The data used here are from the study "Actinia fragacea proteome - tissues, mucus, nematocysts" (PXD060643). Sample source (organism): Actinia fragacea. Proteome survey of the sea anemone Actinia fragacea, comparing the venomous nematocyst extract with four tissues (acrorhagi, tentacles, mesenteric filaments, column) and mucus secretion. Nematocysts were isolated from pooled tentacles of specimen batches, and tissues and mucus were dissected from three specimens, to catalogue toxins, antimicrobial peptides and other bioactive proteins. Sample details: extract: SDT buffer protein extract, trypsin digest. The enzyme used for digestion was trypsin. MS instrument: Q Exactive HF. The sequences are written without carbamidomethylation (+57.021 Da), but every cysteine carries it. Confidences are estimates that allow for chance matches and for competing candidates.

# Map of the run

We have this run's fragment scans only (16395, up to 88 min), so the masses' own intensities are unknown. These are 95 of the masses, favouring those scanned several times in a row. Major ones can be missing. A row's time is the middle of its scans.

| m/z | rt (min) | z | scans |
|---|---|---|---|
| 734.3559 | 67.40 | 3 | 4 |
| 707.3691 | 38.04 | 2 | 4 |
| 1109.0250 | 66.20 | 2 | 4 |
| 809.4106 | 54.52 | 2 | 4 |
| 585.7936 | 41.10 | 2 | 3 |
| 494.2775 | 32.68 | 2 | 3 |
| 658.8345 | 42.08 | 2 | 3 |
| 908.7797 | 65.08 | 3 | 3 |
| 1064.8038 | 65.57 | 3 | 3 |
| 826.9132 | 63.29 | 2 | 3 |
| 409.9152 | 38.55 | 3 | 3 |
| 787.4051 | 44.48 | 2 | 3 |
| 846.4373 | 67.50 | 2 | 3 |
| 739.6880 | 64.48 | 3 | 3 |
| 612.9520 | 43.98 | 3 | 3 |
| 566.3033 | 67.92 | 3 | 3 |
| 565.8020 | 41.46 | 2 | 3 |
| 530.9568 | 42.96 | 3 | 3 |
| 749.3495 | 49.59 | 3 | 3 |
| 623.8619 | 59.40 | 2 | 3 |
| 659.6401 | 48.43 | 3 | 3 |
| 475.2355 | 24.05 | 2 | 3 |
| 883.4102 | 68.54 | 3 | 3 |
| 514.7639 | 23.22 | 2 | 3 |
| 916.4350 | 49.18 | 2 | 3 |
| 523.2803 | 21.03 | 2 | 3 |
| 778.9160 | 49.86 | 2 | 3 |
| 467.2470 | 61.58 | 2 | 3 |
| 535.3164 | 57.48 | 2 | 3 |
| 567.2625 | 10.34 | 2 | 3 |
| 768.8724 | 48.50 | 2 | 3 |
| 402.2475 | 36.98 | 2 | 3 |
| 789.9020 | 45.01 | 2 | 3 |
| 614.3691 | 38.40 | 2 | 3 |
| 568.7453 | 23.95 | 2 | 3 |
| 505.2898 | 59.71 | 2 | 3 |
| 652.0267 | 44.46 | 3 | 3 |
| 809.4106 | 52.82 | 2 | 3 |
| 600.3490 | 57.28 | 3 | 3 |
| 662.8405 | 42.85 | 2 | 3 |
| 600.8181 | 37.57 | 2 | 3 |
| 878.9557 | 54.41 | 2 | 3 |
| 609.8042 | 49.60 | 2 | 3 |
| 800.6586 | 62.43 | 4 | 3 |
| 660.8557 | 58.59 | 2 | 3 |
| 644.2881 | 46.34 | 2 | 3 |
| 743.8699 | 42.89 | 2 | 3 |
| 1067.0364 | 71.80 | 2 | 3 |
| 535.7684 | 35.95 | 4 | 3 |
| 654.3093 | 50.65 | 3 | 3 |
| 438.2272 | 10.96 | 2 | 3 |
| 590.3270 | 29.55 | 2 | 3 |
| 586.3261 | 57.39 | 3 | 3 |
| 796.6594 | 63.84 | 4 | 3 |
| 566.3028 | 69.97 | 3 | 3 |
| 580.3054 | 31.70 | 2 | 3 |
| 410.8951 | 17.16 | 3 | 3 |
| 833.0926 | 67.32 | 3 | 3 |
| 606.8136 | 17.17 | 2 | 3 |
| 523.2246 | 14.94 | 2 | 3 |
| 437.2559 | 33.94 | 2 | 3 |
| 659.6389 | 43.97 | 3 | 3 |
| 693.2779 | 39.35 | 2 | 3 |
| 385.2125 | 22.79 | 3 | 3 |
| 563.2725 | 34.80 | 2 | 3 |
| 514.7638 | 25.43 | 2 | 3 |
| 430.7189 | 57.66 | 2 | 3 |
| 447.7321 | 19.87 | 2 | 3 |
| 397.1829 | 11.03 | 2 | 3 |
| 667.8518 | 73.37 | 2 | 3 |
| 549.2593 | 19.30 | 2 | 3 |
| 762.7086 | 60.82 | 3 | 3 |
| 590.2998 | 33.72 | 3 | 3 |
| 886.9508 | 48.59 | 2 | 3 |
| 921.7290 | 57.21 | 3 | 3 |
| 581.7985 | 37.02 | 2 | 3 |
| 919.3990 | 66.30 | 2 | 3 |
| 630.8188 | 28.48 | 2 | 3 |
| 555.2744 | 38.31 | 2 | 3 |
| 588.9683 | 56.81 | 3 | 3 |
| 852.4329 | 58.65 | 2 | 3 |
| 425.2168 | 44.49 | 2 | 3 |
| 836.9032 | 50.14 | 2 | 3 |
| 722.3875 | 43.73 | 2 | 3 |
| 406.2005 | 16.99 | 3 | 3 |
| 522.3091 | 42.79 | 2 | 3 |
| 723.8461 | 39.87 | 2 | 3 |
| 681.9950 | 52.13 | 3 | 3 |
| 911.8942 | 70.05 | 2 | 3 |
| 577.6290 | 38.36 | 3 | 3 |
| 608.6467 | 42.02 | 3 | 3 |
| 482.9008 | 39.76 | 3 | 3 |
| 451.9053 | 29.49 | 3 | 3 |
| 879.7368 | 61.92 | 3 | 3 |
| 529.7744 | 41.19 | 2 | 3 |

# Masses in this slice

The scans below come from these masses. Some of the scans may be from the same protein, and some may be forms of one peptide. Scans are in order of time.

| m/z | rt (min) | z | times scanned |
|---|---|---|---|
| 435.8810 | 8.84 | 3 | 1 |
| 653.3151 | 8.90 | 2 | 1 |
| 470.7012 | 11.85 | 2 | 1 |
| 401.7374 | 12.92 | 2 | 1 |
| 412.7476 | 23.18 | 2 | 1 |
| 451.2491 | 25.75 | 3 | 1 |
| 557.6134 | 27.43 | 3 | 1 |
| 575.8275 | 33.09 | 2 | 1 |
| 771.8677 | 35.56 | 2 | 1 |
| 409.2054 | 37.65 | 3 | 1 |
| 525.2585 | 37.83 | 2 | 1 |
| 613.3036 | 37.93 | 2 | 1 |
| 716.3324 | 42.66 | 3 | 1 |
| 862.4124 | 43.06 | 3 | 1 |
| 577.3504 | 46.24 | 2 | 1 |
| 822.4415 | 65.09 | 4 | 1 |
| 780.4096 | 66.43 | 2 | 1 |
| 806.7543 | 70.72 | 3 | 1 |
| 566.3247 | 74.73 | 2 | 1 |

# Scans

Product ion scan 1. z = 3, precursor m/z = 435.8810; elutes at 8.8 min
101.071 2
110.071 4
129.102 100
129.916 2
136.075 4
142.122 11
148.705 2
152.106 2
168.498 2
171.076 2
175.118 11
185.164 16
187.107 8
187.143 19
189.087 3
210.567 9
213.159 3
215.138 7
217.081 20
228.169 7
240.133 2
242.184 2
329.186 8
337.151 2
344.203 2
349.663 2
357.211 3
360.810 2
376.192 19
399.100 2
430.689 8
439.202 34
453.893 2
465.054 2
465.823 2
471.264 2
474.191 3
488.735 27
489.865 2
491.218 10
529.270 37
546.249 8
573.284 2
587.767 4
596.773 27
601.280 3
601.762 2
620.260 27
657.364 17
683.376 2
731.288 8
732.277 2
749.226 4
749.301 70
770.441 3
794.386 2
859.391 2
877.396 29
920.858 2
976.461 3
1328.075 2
Match: ITDVKEEDSNR
Probability correct: 99%
Other possibilities: none close
Explained peaks:
101.071 2 unassigned
110.071 4 unassigned
129.102 100 unassigned
129.916 2 unassigned
136.075 4 unassigned
142.122 11 unassigned
148.705 2 unassigned
152.106 2 unassigned
168.498 2 unassigned
171.076 2 unassigned
175.118 11 y1
185.164 16 unassigned
187.107 8 unassigned
187.143 19 a2
189.087 3 internal-TD-CO
210.567 9 unassigned
213.159 3 unassigned
215.138 7 b2
217.081 20 internal-TD
228.169 7 internal-VK
240.133 2 unassigned
242.184 2 unassigned
329.186 8 unassigned
337.151 2 unassigned
344.203 2 unassigned
349.663 2 unassigned
357.211 3 internal-VKE
360.810 2 unassigned
376.192 19 y3
399.100 2 unassigned
430.689 8 y7-NH3²⁺
439.202 34 y7²⁺
453.893 2 unassigned
465.054 2 unassigned
465.823 2 unassigned
471.264 2 unassigned
474.191 3 y4-NH3
488.735 27 y8²⁺
489.865 2 unassigned
491.218 10 y4
529.270 37 unassigned
546.249 8 y9²⁺
573.284 2 unassigned
587.767 4 y10-H2O²⁺
596.773 27 y10²⁺
601.280 3 unassigned
601.762 2 unassigned
620.260 27 y5
657.364 17 unassigned
683.376 2 unassigned
731.288 8 y6-H2O
732.277 2 y6-NH3
749.226 4 unassigned
749.301 70 y6
770.441 3 unassigned
794.386 2 unassigned
859.391 2 y7-H2O
877.396 29 y7
920.858 2 unassigned
976.461 3 y8
1328.075 2 unassigned

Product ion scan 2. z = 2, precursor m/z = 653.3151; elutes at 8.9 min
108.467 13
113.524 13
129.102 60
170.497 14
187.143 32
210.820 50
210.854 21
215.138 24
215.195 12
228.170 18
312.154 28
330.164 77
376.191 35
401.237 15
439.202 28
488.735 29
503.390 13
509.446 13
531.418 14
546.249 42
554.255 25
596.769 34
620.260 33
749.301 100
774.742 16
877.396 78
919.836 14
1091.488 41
Same neutral mass as scan 1, in a different charge state and at about the same time. Shared peaks include scan 1's y3, y5, y6, y7, y7²⁺, y8²⁺, y9²⁺ and y10²⁺.
Match: ITDVKEEDSNR
Probability correct: 99%
Other possibilities: none close
Explained peaks:
108.467 13 unassigned
113.524 13 unassigned
129.102 60 unassigned
170.497 14 unassigned
187.143 32 a2
210.820 50 unassigned
210.854 21 unassigned
215.138 24 b2
215.195 12 unassigned
228.170 18 internal-VK
312.154 28 b3-H2O
330.164 77 b3
376.191 35 y3
401.237 15 unassigned
439.202 28 y7²⁺
488.735 29 y8²⁺
503.390 13 unassigned
509.446 13 unassigned
531.418 14 unassigned
546.249 42 y9²⁺
554.255 25 unassigned
596.769 34 y10²⁺
620.260 33 y5
749.301 100 y6
774.742 16 unassigned
877.396 78 y7
919.836 14 unassigned
1091.488 41 y9

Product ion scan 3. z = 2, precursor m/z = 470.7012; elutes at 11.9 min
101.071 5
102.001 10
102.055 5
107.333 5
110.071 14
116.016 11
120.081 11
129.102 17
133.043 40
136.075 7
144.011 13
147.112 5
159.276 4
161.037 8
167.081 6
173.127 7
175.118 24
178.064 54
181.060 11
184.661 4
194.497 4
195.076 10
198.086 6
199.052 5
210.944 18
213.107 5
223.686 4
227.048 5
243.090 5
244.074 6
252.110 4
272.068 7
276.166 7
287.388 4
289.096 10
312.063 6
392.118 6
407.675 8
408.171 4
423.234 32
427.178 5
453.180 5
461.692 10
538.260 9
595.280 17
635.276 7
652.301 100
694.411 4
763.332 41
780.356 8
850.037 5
Match: CQGGDFTR
Probability correct: 99%
Other possibilities: none close
Explained peaks:
101.071 5 immonium Q
102.001 10 unassigned
102.055 5 unassigned
107.333 5 unassigned
110.071 14 unassigned
116.016 11 unassigned
120.081 11 immonium F
129.102 17 unassigned
133.043 40 a1
136.075 7 unassigned
144.011 13 unassigned
147.112 5 unassigned
159.276 4 unassigned
161.037 8 unassigned
167.081 6 unassigned
173.127 7 unassigned
175.118 24 y1
178.064 54 unassigned
181.060 11 unassigned
184.661 4 unassigned
194.497 4 unassigned
195.076 10 unassigned
198.086 6 unassigned
199.052 5 unassigned
210.944 18 unassigned
213.107 5 unassigned
223.686 4 unassigned
227.048 5 unassigned
243.090 5 unassigned
244.074 6 unassigned
252.110 4 unassigned
272.068 7 b2-NH3
276.166 7 y2
287.388 4 unassigned
289.096 10 b2
312.063 6 unassigned
392.118 6 unassigned
407.675 8 unassigned
408.171 4 unassigned
423.234 32 y3
427.178 5 unassigned
453.180 5 unassigned
461.692 10 parent-H2O²⁺
538.260 9 y4
595.280 17 y5
635.276 7 y6-NH3
652.301 100 y6
694.411 4 unassigned
763.332 41 y7-NH3
780.356 8 y7
850.037 5 unassigned

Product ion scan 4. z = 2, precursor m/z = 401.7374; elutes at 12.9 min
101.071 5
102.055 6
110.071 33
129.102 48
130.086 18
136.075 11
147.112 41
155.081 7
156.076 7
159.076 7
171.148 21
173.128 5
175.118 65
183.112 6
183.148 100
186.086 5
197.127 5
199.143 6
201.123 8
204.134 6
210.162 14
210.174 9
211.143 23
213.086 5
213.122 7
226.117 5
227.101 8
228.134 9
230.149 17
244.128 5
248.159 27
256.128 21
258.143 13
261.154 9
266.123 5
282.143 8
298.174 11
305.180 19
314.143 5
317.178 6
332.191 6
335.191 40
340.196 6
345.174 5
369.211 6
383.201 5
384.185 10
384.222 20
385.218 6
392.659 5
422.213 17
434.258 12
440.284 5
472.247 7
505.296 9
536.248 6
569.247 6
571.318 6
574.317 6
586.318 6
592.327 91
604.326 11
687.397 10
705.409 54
Match: PLSAVSTK
Probability correct: 99%
Other possibilities: none close
Explained peaks:
101.071 5 unassigned
102.055 6 unassigned
110.071 33 unassigned
129.102 48 y1-H2O
130.086 18 y1-NH3
136.075 11 unassigned
147.112 41 y1
155.081 7 unassigned
156.076 7 unassigned
159.076 7 internal-SA
171.148 21 unassigned
173.128 5 internal-LS-CO
175.118 65 unassigned
183.112 6 internal-LS-H2O
183.148 100 a2
186.086 5 unassigned
197.127 5 unassigned
199.143 6 unassigned
201.123 8 internal-LS
204.134 6 unassigned
210.162 14 unassigned
210.174 9 unassigned
211.143 23 b2
213.086 5 unassigned
213.122 7 unassigned
226.117 5 unassigned
227.101 8 unassigned
228.134 9 unassigned
230.149 17 y2-H2O
244.128 5 unassigned
248.159 27 y2
256.128 21 unassigned
258.143 13 internal-SAV
261.154 9 unassigned
266.123 5 unassigned
282.143 8 unassigned
298.174 11 b3
305.180 19 unassigned
314.143 5 unassigned
317.178 6 y3-H2O
332.191 6 unassigned
335.191 40 y3
340.196 6 unassigned
345.174 5 internal-SAVS
369.211 6 b4
383.201 5 unassigned
384.185 10 unassigned
384.222 20 unassigned
385.218 6 unassigned
392.659 5 unassigned
422.213 17 unassigned
434.258 12 y4
440.284 5 unassigned
472.247 7 unassigned
505.296 9 y5
536.248 6 unassigned
569.247 6 unassigned
571.318 6 unassigned
574.317 6 y6-H2O
586.318 6 unassigned
592.327 91 y6
604.326 11 unassigned
687.397 10 y7-H2O
705.409 54 y7

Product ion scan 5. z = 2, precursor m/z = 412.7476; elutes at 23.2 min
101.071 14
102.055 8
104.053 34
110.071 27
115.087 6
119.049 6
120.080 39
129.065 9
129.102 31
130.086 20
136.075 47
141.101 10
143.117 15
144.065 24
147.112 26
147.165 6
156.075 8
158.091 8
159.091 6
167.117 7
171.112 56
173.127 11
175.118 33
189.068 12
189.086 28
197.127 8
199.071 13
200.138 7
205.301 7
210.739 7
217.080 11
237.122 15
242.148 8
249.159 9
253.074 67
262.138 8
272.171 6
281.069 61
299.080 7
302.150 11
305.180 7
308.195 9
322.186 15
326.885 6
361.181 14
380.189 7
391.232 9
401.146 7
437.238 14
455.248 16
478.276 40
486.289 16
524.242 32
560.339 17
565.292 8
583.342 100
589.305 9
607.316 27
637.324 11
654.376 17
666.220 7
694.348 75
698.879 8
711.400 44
Match: IGAPPLEK
Probability correct: 98%
Other possibilities: none close
Explained peaks:
101.071 14 unassigned
102.055 8 immonium E
104.053 34 unassigned
110.071 27 unassigned
115.087 6 unassigned
119.049 6 unassigned
120.080 39 unassigned
129.065 9 unassigned
129.102 31 y1-H2O
130.086 20 y1-NH3
136.075 47 unassigned
141.101 10 unassigned
143.117 15 a2
144.065 24 unassigned
147.112 26 y1
147.165 6 unassigned
156.075 8 unassigned
158.091 8 unassigned
159.091 6 unassigned
167.117 7 unassigned
171.112 56 b2
173.127 11 unassigned
175.118 33 unassigned
189.068 12 unassigned
189.086 28 unassigned
197.127 8 unassigned
199.071 13 unassigned
200.138 7 unassigned
205.301 7 unassigned
210.739 7 unassigned
217.080 11 unassigned
237.122 15 unassigned
242.148 8 b3
249.159 9 unassigned
253.074 67 unassigned
262.138 8 unassigned
272.171 6 unassigned
281.069 61 unassigned
299.080 7 unassigned
302.150 11 unassigned
305.180 7 unassigned
308.195 9 internal-PPL
322.186 15 unassigned
326.885 6 unassigned
361.181 14 unassigned
380.189 7 unassigned
391.232 9 unassigned
401.146 7 unassigned
437.238 14 internal-PPLE
455.248 16 unassigned
478.276 40 unassigned
486.289 16 y4
524.242 32 unassigned
560.339 17 unassigned
565.292 8 unassigned
583.342 100 y5
589.305 9 unassigned
607.316 27 unassigned
637.324 11 unassigned
654.376 17 y6
666.220 7 unassigned
694.348 75 unassigned
698.879 8 unassigned
711.400 44 y7

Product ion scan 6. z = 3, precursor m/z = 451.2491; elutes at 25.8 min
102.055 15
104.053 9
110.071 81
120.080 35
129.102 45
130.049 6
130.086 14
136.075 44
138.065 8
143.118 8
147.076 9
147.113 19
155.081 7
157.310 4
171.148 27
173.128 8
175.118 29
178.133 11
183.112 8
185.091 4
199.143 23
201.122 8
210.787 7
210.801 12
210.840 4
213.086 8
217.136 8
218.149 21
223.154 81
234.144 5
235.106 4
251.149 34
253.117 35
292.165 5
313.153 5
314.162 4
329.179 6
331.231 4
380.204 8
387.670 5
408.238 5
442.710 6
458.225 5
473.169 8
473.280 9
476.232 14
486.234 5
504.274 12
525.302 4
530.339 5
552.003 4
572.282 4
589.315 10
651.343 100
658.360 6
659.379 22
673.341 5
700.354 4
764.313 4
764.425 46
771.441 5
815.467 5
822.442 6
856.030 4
Match: not identified

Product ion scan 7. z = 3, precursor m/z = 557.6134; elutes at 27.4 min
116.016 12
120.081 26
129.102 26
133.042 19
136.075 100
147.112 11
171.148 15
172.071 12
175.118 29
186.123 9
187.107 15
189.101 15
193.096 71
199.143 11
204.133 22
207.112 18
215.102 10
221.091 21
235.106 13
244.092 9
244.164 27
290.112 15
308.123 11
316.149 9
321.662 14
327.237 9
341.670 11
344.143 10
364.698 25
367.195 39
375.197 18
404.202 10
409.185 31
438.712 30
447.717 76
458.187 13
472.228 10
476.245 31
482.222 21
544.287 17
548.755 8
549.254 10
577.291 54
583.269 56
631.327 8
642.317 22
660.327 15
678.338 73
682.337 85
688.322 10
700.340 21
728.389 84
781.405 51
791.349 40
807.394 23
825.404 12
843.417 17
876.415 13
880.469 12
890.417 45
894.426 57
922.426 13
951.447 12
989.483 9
Match: KVVGCSCVVVTDYGK
Probability correct: 99%
Other possibilities: none close
Explained peaks:
116.016 12 unassigned
120.081 26 unassigned
129.102 26 y1-H2O
133.042 19 immonium C(cam)
136.075 100 immonium Y
147.112 11 y1
171.148 15 unassigned
172.071 12 unassigned
175.118 29 unassigned
186.123 9 y2-H2O
187.107 15 y2-NH3
189.101 15 unassigned
193.096 71 unassigned
199.143 11 unassigned
204.133 22 y2
207.112 18 unassigned
215.102 10 unassigned
221.091 21 unassigned
235.106 13 unassigned
244.092 9 unassigned
244.164 27 unassigned
290.112 15 unassigned
308.123 11 unassigned
316.149 9 internal-VTD
321.662 14 unassigned
327.237 9 b3
341.670 11 y6²⁺
344.143 10 unassigned
364.698 25 unassigned
367.195 39 y3
375.197 18 unassigned
404.202 10 unassigned
409.185 31 unassigned
438.712 30 unassigned
447.717 76 unassigned
458.187 13 unassigned
472.228 10 unassigned
476.245 31 unassigned
482.222 21 y4
544.287 17 b5
548.755 8 unassigned
549.254 10 unassigned
577.291 54 unassigned
583.269 56 y5
631.327 8 unassigned
642.317 22 unassigned
660.327 15 unassigned
678.338 73 unassigned
682.337 85 y6
688.322 10 unassigned
700.340 21 unassigned
728.389 84 unassigned
781.405 51 y7
791.349 40 b7
807.394 23 unassigned
825.404 12 unassigned
843.417 17 unassigned
876.415 13 unassigned
880.469 12 y8
890.417 45 b8
894.426 57 unassigned
922.426 13 unassigned
951.447 12 unassigned
989.483 9 b9

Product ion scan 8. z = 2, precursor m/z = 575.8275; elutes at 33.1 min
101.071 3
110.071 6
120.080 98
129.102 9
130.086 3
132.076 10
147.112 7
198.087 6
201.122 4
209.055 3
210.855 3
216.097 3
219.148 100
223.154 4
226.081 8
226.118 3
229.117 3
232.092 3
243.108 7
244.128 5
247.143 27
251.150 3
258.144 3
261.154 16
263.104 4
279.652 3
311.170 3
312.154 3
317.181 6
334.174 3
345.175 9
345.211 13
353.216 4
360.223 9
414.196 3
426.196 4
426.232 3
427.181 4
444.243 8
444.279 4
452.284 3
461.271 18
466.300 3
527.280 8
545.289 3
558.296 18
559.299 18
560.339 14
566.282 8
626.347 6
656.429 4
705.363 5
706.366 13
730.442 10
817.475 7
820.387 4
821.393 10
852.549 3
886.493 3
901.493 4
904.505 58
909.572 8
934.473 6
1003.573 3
Match: FVSSGIVTVNK
Probability correct: 99%
Other possibilities: none close
Explained peaks:
101.071 3 unassigned
110.071 6 unassigned
120.080 98 immonium F
129.102 9 y1-H2O
130.086 3 y1-NH3
132.076 10 unassigned
147.112 7 y1
198.087 6 unassigned
201.122 4 internal-VT
209.055 3 unassigned
210.855 3 unassigned
216.097 3 unassigned
219.148 100 a2
223.154 4 unassigned
226.081 8 unassigned
226.118 3 unassigned
229.117 3 unassigned
232.092 3 internal-SSG
243.108 7 unassigned
244.128 5 y2-NH3
247.143 27 b2
251.150 3 unassigned
258.144 3 internal-SGI
261.154 16 y2
263.104 4 unassigned
279.652 3 unassigned
311.170 3 unassigned
312.154 3 unassigned
317.181 6 unassigned
334.174 3 b3
345.175 9 internal-SSGI
345.211 13 unassigned
353.216 4 unassigned
360.223 9 y3
414.196 3 unassigned
426.196 4 unassigned
426.232 3 unassigned
427.181 4 unassigned
444.243 8 y4-NH3
444.279 4 unassigned
452.284 3 unassigned
461.271 18 y4
466.300 3 unassigned
527.280 8 unassigned
545.289 3 unassigned
558.296 18 unassigned
559.299 18 unassigned
560.339 14 y5
566.282 8 unassigned
626.347 6 unassigned
656.429 4 unassigned
705.363 5 unassigned
706.366 13 unassigned
730.442 10 y7
817.475 7 y8
820.387 4 unassigned
821.393 10 unassigned
852.549 3 unassigned
886.493 3 y9-H2O
901.493 4 unassigned
904.505 58 y9
909.572 8 unassigned
934.473 6 unassigned
1003.573 3 y10

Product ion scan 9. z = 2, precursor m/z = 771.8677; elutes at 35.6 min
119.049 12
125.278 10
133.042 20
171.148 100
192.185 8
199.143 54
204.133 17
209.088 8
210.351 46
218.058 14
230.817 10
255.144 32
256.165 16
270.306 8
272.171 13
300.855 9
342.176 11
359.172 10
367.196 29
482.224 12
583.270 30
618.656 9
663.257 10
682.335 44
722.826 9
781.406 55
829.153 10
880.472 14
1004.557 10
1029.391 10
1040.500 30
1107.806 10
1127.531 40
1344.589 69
Compared with scan 7, the neutral mass is about 128.10 Da lighter. Recurring here: that scan's y2, y3, y4, y5, y6, y7 and y8. Shifted by that mass: scan 7's b3 to 199.143 (b2 here), b7 to 663.257 (b6 here).
Match: VVGCSCVVVTDYGK
Probability correct: 99%
Other possibilities: none close
Explained peaks:
119.049 12 unassigned
125.278 10 unassigned
133.042 20 immonium C(cam)
171.148 100 a2
192.185 8 unassigned
199.143 54 b2
204.133 17 y2
209.088 8 unassigned
210.351 46 unassigned
218.058 14 internal-GC
230.817 10 unassigned
255.144 32 unassigned
256.165 16 b3
270.306 8 unassigned
272.171 13 unassigned
300.855 9 unassigned
342.176 11 unassigned
359.172 10 internal-CVV
367.196 29 y3
482.224 12 y4
583.270 30 y5
618.656 9 unassigned
663.257 10 b6
682.335 44 y6
722.826 9 unassigned
781.406 55 y7
829.153 10 unassigned
880.472 14 y8
1004.557 10 unassigned
1029.391 10 unassigned
1040.500 30 y9
1107.806 10 unassigned
1127.531 40 y10
1344.589 69 y12

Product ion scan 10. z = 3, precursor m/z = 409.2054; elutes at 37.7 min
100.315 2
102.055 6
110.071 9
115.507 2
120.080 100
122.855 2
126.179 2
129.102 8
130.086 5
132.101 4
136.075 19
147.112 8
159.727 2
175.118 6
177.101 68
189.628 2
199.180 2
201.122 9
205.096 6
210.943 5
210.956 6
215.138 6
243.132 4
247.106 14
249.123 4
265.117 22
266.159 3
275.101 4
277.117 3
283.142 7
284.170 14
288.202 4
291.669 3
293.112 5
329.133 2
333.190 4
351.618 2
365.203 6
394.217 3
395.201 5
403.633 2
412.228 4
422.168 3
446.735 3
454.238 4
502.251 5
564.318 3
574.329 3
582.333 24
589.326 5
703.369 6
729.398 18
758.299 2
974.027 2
Match: GFEYFGIQHK
Probability correct: 99%
Other possibilities: none close
Explained peaks:
100.315 2 unassigned
102.055 6 immonium E
110.071 9 immonium H
115.507 2 unassigned
120.080 100 immonium F
122.855 2 unassigned
126.179 2 unassigned
129.102 8 y1-H2O
130.086 5 y1-NH3
132.101 4 unassigned
136.075 19 immonium Y
147.112 8 y1
159.727 2 unassigned
175.118 6 unassigned
177.101 68 a2
189.628 2 unassigned
199.180 2 unassigned
201.122 9 unassigned
205.096 6 b2
210.943 5 unassigned
210.956 6 unassigned
215.138 6 unassigned
243.132 4 unassigned
247.106 14 unassigned
249.123 4 internal-FE-CO
265.117 22 internal-EY-CO
266.159 3 y2-H2O
275.101 4 internal-EY-H2O
277.117 3 internal-FE
283.142 7 unassigned
284.170 14 y2
288.202 4 unassigned
291.669 3 y5²⁺
293.112 5 internal-EY
329.133 2 unassigned
333.190 4 unassigned
351.618 2 unassigned
365.203 6 y6²⁺
394.217 3 y3-H2O
395.201 5 y3-NH3
403.633 2 unassigned
412.228 4 y3
422.168 3 unassigned
446.735 3 y7²⁺
454.238 4 unassigned
502.251 5 y8-H2O²⁺
564.318 3 unassigned
574.329 3 unassigned
582.333 24 y5
589.326 5 unassigned
703.369 6 unassigned
729.398 18 y6
758.299 2 unassigned
974.027 2 unassigned

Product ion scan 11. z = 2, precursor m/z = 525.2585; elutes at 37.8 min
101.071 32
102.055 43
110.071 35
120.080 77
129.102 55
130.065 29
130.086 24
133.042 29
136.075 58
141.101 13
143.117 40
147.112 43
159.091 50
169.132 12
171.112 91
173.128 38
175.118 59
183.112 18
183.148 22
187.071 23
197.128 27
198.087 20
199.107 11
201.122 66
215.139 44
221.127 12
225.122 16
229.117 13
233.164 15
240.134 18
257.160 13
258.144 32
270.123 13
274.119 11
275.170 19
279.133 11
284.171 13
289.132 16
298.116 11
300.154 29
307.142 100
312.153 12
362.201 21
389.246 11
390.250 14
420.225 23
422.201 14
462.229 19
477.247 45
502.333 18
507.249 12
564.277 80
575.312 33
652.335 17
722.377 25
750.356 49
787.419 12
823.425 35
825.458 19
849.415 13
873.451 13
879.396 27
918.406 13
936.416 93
Match: LGEWSGLCK
Probability correct: 99%
Other possibilities: none close
Explained peaks:
101.071 32 unassigned
102.055 43 immonium E
110.071 35 unassigned
120.080 77 unassigned
129.102 55 y1-H2O
130.065 29 unassigned
130.086 24 y1-NH3
133.042 29 immonium C(cam)
136.075 58 unassigned
141.101 13 unassigned
143.117 40 a2
147.112 43 y1
159.091 50 immonium W
169.132 12 unassigned
171.112 91 b2
173.128 38 unassigned
175.118 59 unassigned
183.112 18 unassigned
183.148 22 unassigned
187.071 23 unassigned
197.128 27 unassigned
198.087 20 unassigned
199.107 11 unassigned
201.122 66 unassigned
215.139 44 unassigned
221.127 12 unassigned
225.122 16 unassigned
229.117 13 unassigned
233.164 15 unassigned
240.134 18 internal-SGL-H2O
257.160 13 unassigned
258.144 32 internal-SGL
270.123 13 unassigned
274.119 11 unassigned
275.170 19 unassigned
279.133 11 unassigned
284.171 13 unassigned
289.132 16 y2-H2O
298.116 11 unassigned
300.154 29 b3
307.142 100 y2
312.153 12 unassigned
362.201 21 unassigned
389.246 11 unassigned
390.250 14 unassigned
420.225 23 y3
422.201 14 unassigned
462.229 19 unassigned
477.247 45 y4
502.333 18 unassigned
507.249 12 unassigned
564.277 80 y5
575.312 33 unassigned
652.335 17 unassigned
722.377 25 unassigned
750.356 49 y6
787.419 12 unassigned
823.425 35 unassigned
825.458 19 unassigned
849.415 13 unassigned
873.451 13 unassigned
879.396 27 y7
918.406 13 y8-H2O
936.416 93 y8

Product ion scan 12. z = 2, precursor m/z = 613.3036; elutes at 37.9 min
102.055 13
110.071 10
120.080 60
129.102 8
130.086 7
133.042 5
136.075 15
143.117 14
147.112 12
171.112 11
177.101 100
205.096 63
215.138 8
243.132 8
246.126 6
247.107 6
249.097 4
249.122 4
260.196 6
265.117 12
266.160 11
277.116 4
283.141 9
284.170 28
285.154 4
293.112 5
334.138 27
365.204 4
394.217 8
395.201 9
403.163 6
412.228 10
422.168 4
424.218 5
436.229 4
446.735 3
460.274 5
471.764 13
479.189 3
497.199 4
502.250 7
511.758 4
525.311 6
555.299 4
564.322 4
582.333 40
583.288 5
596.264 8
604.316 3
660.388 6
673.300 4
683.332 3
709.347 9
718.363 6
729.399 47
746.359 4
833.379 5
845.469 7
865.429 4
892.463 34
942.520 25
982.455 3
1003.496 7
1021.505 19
Same neutral mass as scan 10, at another charge and at about the same time. Recurring here: scan 10's b2, y1, y2, y3, y5, y6, y6²⁺ and y7²⁺.
Match: GFEYFGIQHK
Probability correct: 99%
Other possibilities: none close
Explained peaks:
102.055 13 immonium E
110.071 10 immonium H
120.080 60 immonium F
129.102 8 y1-H2O
130.086 7 y1-NH3
133.042 5 unassigned
136.075 15 immonium Y
143.117 14 internal-GI-CO
147.112 12 y1
171.112 11 internal-GI
177.101 100 a2
205.096 63 b2
215.138 8 unassigned
243.132 8 unassigned
246.126 6 unassigned
247.107 6 unassigned
249.097 4 unassigned
249.122 4 internal-FE-CO
260.196 6 unassigned
265.117 12 internal-EY-CO
266.160 11 y2-H2O
277.116 4 internal-FE
283.141 9 unassigned
284.170 28 y2
285.154 4 unassigned
293.112 5 internal-EY
334.138 27 b3
365.204 4 y6²⁺
394.217 8 y3-H2O
395.201 9 y3-NH3
403.163 6 unassigned
412.228 10 y3
422.168 4 unassigned
424.218 5 unassigned
436.229 4 internal-GIQH
446.735 3 y7²⁺
460.274 5 unassigned
471.764 13 unassigned
479.189 3 b4-H2O
497.199 4 b4
502.250 7 y8-H2O²⁺
511.758 4 unassigned
525.311 6 y4
555.299 4 unassigned
564.322 4 unassigned
582.333 40 y5
583.288 5 unassigned
596.264 8 unassigned
604.316 3 unassigned
660.388 6 unassigned
673.300 4 unassigned
683.332 3 unassigned
709.347 9 unassigned
718.363 6 unassigned
729.399 47 y6
746.359 4 unassigned
833.379 5 unassigned
845.469 7 unassigned
865.429 4 unassigned
892.463 34 y7
942.520 25 unassigned
982.455 3 unassigned
1003.496 7 y8-H2O
1021.505 19 y8

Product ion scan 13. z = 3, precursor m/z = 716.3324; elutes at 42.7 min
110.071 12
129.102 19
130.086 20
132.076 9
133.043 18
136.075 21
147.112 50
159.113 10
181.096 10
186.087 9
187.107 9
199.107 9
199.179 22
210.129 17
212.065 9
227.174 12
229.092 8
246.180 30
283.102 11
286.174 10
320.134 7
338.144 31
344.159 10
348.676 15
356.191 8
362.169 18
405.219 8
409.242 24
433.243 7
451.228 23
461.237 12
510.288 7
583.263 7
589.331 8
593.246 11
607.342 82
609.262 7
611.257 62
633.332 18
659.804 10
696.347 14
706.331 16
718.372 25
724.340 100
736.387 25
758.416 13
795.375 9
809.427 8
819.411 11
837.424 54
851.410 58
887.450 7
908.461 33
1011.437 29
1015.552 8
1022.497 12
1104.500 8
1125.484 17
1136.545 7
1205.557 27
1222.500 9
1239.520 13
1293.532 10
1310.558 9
Match: EAHLCILANNCDEPTYVK
Probability correct: 99%
Other possibilities: none close
Explained peaks:
110.071 12 immonium H
129.102 19 y1-H2O
130.086 20 y1-NH3
132.076 9 unassigned
133.043 18 immonium C(cam)
136.075 21 immonium Y
147.112 50 y1
159.113 10 unassigned
181.096 10 internal-PT-H2O
186.087 9 internal-AN
187.107 9 unassigned
199.107 9 internal-PT
199.179 22 internal-IL-CO
210.129 17 unassigned
212.065 9 unassigned
227.174 12 internal-IL
229.092 8 internal-NN
246.180 30 y2
283.102 11 unassigned
286.174 10 unassigned
320.134 7 b3-H2O
338.144 31 b3
344.159 10 internal-PTY-H2O
348.676 15 unassigned
356.191 8 unassigned
362.169 18 internal-PTY
405.219 8 unassigned
409.242 24 y3
433.243 7 unassigned
451.228 23 b4
461.237 12 internal-PTYV
510.288 7 y4
583.263 7 a5
589.331 8 y5-H2O
593.246 11 b5-H2O
607.342 82 y5
609.262 7 unassigned
611.257 62 b5
633.332 18 unassigned
659.804 10 unassigned
696.347 14 a6
706.331 16 b6-H2O
718.372 25 y6-H2O
724.340 100 b6
736.387 25 y6
758.416 13 unassigned
795.375 9 unassigned
809.427 8 a7
819.411 11 b7-H2O
837.424 54 b7
851.410 58 y7
887.450 7 unassigned
908.461 33 b8
1011.437 29 y8
1015.552 8 unassigned
1022.497 12 b9
1104.500 8 unassigned
1125.484 17 y9
1136.545 7 b10
1205.557 27 unassigned
1222.500 9 y10-NH3
1239.520 13 y10
1293.532 10 y11-NH3
1310.558 9 y11

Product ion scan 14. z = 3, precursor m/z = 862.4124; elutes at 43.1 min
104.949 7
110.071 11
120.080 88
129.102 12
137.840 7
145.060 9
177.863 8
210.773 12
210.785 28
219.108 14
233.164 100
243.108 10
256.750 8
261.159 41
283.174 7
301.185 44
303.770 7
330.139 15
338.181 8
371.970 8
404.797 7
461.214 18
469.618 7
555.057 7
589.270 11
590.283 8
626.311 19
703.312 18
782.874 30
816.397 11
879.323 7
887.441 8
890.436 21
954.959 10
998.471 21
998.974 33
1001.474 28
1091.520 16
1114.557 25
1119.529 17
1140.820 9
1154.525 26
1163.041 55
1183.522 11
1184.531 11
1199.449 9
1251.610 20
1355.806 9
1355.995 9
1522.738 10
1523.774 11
Match: unidentified

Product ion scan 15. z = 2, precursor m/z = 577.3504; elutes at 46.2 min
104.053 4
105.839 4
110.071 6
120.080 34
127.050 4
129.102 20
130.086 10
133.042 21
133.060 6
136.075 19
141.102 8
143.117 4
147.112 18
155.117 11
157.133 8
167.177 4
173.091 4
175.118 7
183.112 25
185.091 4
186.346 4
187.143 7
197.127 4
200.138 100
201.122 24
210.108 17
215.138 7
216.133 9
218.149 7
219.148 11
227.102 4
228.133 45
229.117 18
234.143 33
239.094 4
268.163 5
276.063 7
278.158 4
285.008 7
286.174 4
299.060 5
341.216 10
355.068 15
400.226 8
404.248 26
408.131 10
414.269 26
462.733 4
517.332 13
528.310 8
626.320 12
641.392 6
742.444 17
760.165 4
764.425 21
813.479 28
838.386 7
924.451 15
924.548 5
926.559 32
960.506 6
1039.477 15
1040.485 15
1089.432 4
Match: NIIATLNPVAK
Probability correct: 99%
Other possibilities: none close
Explained peaks:
104.053 4 unassigned
105.839 4 unassigned
110.071 6 unassigned
120.080 34 unassigned
127.050 4 unassigned
129.102 20 y1-H2O
130.086 10 y1-NH3
133.042 21 unassigned
133.060 6 unassigned
136.075 19 unassigned
141.102 8 unassigned
143.117 4 unassigned
147.112 18 y1
155.117 11 unassigned
157.133 8 unassigned
167.177 4 unassigned
173.091 4 unassigned
175.118 7 unassigned
183.112 25 unassigned
185.091 4 unassigned
186.346 4 unassigned
187.143 7 unassigned
197.127 4 unassigned
200.138 100 a2
201.122 24 y2-NH3
210.108 17 unassigned
215.138 7 unassigned
216.133 9 unassigned
218.149 7 y2
219.148 11 unassigned
227.102 4 unassigned
228.133 45 b2
229.117 18 unassigned
234.143 33 unassigned
239.094 4 unassigned
268.163 5 internal-PVA
276.063 7 unassigned
278.158 4 unassigned
285.008 7 unassigned
286.174 4 internal-IAT
299.060 5 unassigned
341.216 10 b3
355.068 15 unassigned
400.226 8 unassigned
404.248 26 unassigned
408.131 10 unassigned
414.269 26 y4
462.733 4 unassigned
517.332 13 unassigned
528.310 8 y5
626.320 12 unassigned
641.392 6 y6
742.444 17 y7
760.165 4 unassigned
764.425 21 unassigned
813.479 28 y8
838.386 7 unassigned
924.451 15 unassigned
924.548 5 unassigned
926.559 32 y9
960.506 6 unassigned
1039.477 15 unassigned
1040.485 15 unassigned
1089.432 4 unassigned

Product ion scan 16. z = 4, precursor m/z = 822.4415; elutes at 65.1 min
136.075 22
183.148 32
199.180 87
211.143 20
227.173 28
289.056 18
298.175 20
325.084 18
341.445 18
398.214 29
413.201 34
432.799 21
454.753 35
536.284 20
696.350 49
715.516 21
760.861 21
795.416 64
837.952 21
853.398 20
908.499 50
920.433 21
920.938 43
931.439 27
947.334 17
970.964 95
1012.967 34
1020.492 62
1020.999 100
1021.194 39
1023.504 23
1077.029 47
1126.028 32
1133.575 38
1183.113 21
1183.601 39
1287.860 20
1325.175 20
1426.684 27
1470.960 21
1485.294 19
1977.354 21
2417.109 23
Match: LIPLSDPSVVILVTNSNVHHQLTGSEYPTR
Probability correct: 90%
Other possibilities: none close
Explained peaks:
136.075 22 immonium Y
183.148 32 unassigned
199.180 87 a2
211.143 20 unassigned
227.173 28 b2
289.056 18 unassigned
298.175 20 internal-PLS
325.084 18 unassigned
341.445 18 unassigned
398.214 29 unassigned
413.201 34 internal-PLSD
432.799 21 unassigned
454.753 35 unassigned
536.284 20 y4
696.350 49 unassigned
715.516 21 unassigned
760.861 21 unassigned
795.416 64 unassigned
837.952 21 unassigned
853.398 20 unassigned
908.499 50 unassigned
920.433 21 y16²⁺
920.938 43 y16²⁺ 13C
931.439 27 unassigned
947.334 17 unassigned
970.964 95 y17²⁺
1012.967 34 unassigned
1020.492 62 y18²⁺
1020.999 100 y18²⁺ 13C
1021.194 39 unassigned
1023.504 23 y9
1077.029 47 y19²⁺
1126.028 32 unassigned
1133.575 38 y20²⁺
1183.113 21 y21²⁺
1183.601 39 unassigned
1287.860 20 unassigned
1325.175 20 unassigned
1426.684 27 unassigned
1470.960 21 unassigned
1485.294 19 unassigned
1977.354 21 unassigned
2417.109 23 unassigned

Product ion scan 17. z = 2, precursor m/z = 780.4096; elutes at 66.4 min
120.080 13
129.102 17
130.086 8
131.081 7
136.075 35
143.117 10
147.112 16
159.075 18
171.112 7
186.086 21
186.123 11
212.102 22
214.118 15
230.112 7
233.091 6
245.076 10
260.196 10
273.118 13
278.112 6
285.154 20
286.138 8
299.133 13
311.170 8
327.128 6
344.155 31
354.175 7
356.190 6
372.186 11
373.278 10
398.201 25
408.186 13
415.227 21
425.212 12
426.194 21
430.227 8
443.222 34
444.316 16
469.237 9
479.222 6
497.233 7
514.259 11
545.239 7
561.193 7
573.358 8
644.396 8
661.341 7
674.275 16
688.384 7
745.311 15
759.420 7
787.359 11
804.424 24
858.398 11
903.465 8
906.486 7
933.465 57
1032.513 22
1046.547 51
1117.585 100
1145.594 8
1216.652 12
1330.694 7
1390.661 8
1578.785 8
Match: ASANVAIECAEALLK
Probability correct: 99%
Other possibilities: none close
Explained peaks:
120.080 13 unassigned
129.102 17 y1-H2O
130.086 8 y1-NH3
131.081 7 a2
136.075 35 unassigned
143.117 10 internal-VA-CO
147.112 16 y1
159.075 18 b2
171.112 7 internal-VA
186.086 21 internal-AN
186.123 11 internal-NV-CO
212.102 22 b3-H2O
214.118 15 internal-NV
230.112 7 b3
233.091 6 unassigned
245.076 10 unassigned
260.196 10 y2
273.118 13 internal-SAN
278.112 6 unassigned
285.154 20 internal-ANV
286.138 8 unassigned
299.133 13 unassigned
311.170 8 unassigned
327.128 6 b4-NH3
344.155 31 b4
354.175 7 unassigned
356.190 6 internal-ANVA
372.186 11 internal-SANV
373.278 10 y3
398.201 25 unassigned
408.186 13 unassigned
415.227 21 a5
425.212 12 b5-H2O
426.194 21 b5-NH3
430.227 8 unassigned
443.222 34 b5
444.316 16 y4
469.237 9 unassigned
479.222 6 unassigned
497.233 7 b6-NH3
514.259 11 b6
545.239 7 unassigned
561.193 7 unassigned
573.358 8 y5
644.396 8 y6
661.341 7 unassigned
674.275 16 unassigned
688.384 7 unassigned
745.311 15 unassigned
759.420 7 unassigned
787.359 11 unassigned
804.424 24 y7
858.398 11 unassigned
903.465 8 unassigned
906.486 7 unassigned
933.465 57 y8
1032.513 22 unassigned
1046.547 51 y9
1117.585 100 y10
1145.594 8 unassigned
1216.652 12 y11
1330.694 7 y12
1390.661 8 unassigned
1578.785 8 unassigned

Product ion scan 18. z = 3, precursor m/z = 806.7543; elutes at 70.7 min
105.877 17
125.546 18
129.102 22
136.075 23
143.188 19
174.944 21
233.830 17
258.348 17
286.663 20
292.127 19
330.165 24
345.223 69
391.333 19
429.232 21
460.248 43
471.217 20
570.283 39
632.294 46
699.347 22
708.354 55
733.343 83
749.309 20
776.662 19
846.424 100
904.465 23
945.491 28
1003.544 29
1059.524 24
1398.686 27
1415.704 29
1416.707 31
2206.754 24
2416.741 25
Match: LTDVLAYQVPGTTNVLTGDN(deam)GIR
Probability correct: 99%
Other possibilities: none close
Explained peaks:
105.877 17 unassigned
125.546 18 unassigned
129.102 22 unassigned
136.075 23 immonium Y
143.188 19 unassigned
174.944 21 unassigned
233.830 17 unassigned
258.348 17 unassigned
286.663 20 unassigned
292.127 19 internal-YQ
330.165 24 b3
345.223 69 y3
391.333 19 unassigned
429.232 21 b4
460.248 43 y4
471.217 20 internal-PGTTN
570.283 39 internal-PGTTNV
632.294 46 y6
699.347 22 y14-H2O²⁺
708.354 55 y14²⁺
733.343 83 y7
749.309 20 unassigned
776.662 19 unassigned
846.424 100 y8
904.465 23 b8
945.491 28 y9
1003.544 29 b9
1059.524 24 y10
1398.686 27 y14-NH3
1415.704 29 y14
1416.707 31 y14 13C
2206.754 24 unassigned
2416.741 25 unassigned

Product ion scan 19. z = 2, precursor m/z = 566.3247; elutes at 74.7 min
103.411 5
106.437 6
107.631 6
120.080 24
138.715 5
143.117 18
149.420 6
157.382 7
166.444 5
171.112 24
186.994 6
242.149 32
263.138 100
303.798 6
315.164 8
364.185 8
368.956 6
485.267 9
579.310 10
Match: GIAVSGVALTPF
Probability correct: 85%
Other possibilities: none close
Explained peaks:
103.411 5 unassigned
106.437 6 unassigned
107.631 6 unassigned
120.080 24 immonium F
138.715 5 unassigned
143.117 18 a2
149.420 6 unassigned
157.382 7 unassigned
166.444 5 unassigned
171.112 24 b2
186.994 6 unassigned
242.149 32 b3
263.138 100 y2
303.798 6 unassigned
315.164 8 internal-AVSG
364.185 8 y3
368.956 6 unassigned
485.267 9 b6
579.310 10 unassigned

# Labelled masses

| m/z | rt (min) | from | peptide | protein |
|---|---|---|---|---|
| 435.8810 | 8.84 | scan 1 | ITDVKEEDSNR | Uncharacterized protein LOC116286621 (A0A6P8GZW3) |
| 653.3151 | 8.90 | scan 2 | ITDVKEEDSNR | Uncharacterized protein LOC116286621 (A0A6P8GZW3) |
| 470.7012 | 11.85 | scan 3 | CQGGDFTR | Peptidyl-prolyl cis-trans isomerase (A0A6P8HHY2) |
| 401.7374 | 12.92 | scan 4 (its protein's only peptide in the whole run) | PLSAVSTK | Microtubule-associated protein futsch-like isoform X1 (A0A6P8HHH8) (rests on one peptide) |
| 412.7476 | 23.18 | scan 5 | IGAPPLEK | Trifunctional enzyme subunit beta, mitochondrial (A0A6P8HB05) |
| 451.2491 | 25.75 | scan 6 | not assigned | - |
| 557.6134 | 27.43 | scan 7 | KVVGCSCVVVTDYGK | 40S ribosomal protein S12 (A0A6P8HWH4) |
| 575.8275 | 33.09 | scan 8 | FVSSGIVTVNK | ATP synthase F(1) complex subunit delta, mitochondrial (A0A6P8HT25) |
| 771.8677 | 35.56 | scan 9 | VVGCSCVVVTDYGK | 40S ribosomal protein S12 (A0A6P8HWH4) |
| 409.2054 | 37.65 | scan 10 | GFEYFGIQHK | Uncharacterized protein LOC116286621 (A0A6P8GZW3) |
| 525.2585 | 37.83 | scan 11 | LGEWSGLCK | 40S ribosomal protein S12 (A0A6P8HWH4) |
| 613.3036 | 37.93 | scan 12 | GFEYFGIQHK | Uncharacterized protein LOC116286621 (A0A6P8GZW3) |
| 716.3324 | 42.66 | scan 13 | EAHLCILANNCDEPTYVK | 40S ribosomal protein S12 (A0A6P8HWH4) |
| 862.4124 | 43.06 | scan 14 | not assigned | - |
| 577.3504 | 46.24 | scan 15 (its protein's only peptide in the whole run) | NIIATLNPVAK | Glutaminyl-peptide cyclotransferase (A0A6P8I0R3) (rests on one peptide) |
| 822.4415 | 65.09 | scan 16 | LIPLSDPSVVILVTNSNVHHQLTGSEYPTR | Galactokinase-like (A0A6P8I183) |
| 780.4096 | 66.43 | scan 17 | ASANVAIECAEALLK | ATP synthase F(1) complex subunit delta, mitochondrial (A0A6P8HT25) |
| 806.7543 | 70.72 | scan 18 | LTDVLAYQVPGTTNVLTGDN(deam)GIR | Trifunctional enzyme subunit beta, mitochondrial (A0A6P8HB05) |
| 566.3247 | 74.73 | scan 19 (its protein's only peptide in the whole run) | GIAVSGVALTPF | Cholinesterase 1-like (A0A6P8HBL6) (rests on one peptide) |

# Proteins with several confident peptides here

- Scans 1, 2, 10 and 12: 2 peptides of Uncharacterized protein LOC116286621 (LOC116286621, A0A6P8GZW3, Actinia tenebrosa). These scans cover residues 110-120 and 192-201 of its 279 residues.
- Scans 5 and 18: 2 peptides of Trifunctional enzyme subunit beta, mitochondrial (LOC116287320, A0A6P8HB05, Actinia tenebrosa). These scans cover residues 261-283 and 410-417 of its 475 residues.
- Scans 7, 9, 11 and 13: 4 peptides of 40S ribosomal protein S12 (LOC116295914, A0A6P8HWH4, Actinia tenebrosa). These scans cover residues 53-70, 92-100 and 109-123 of its 141 residues.
- Scans 8 and 17: 2 peptides of ATP synthase F(1) complex subunit delta, mitochondrial (LOC116294842, A0A6P8HT25, Actinia tenebrosa). These scans cover residues 94-104 and 147-161 of its 165 residues.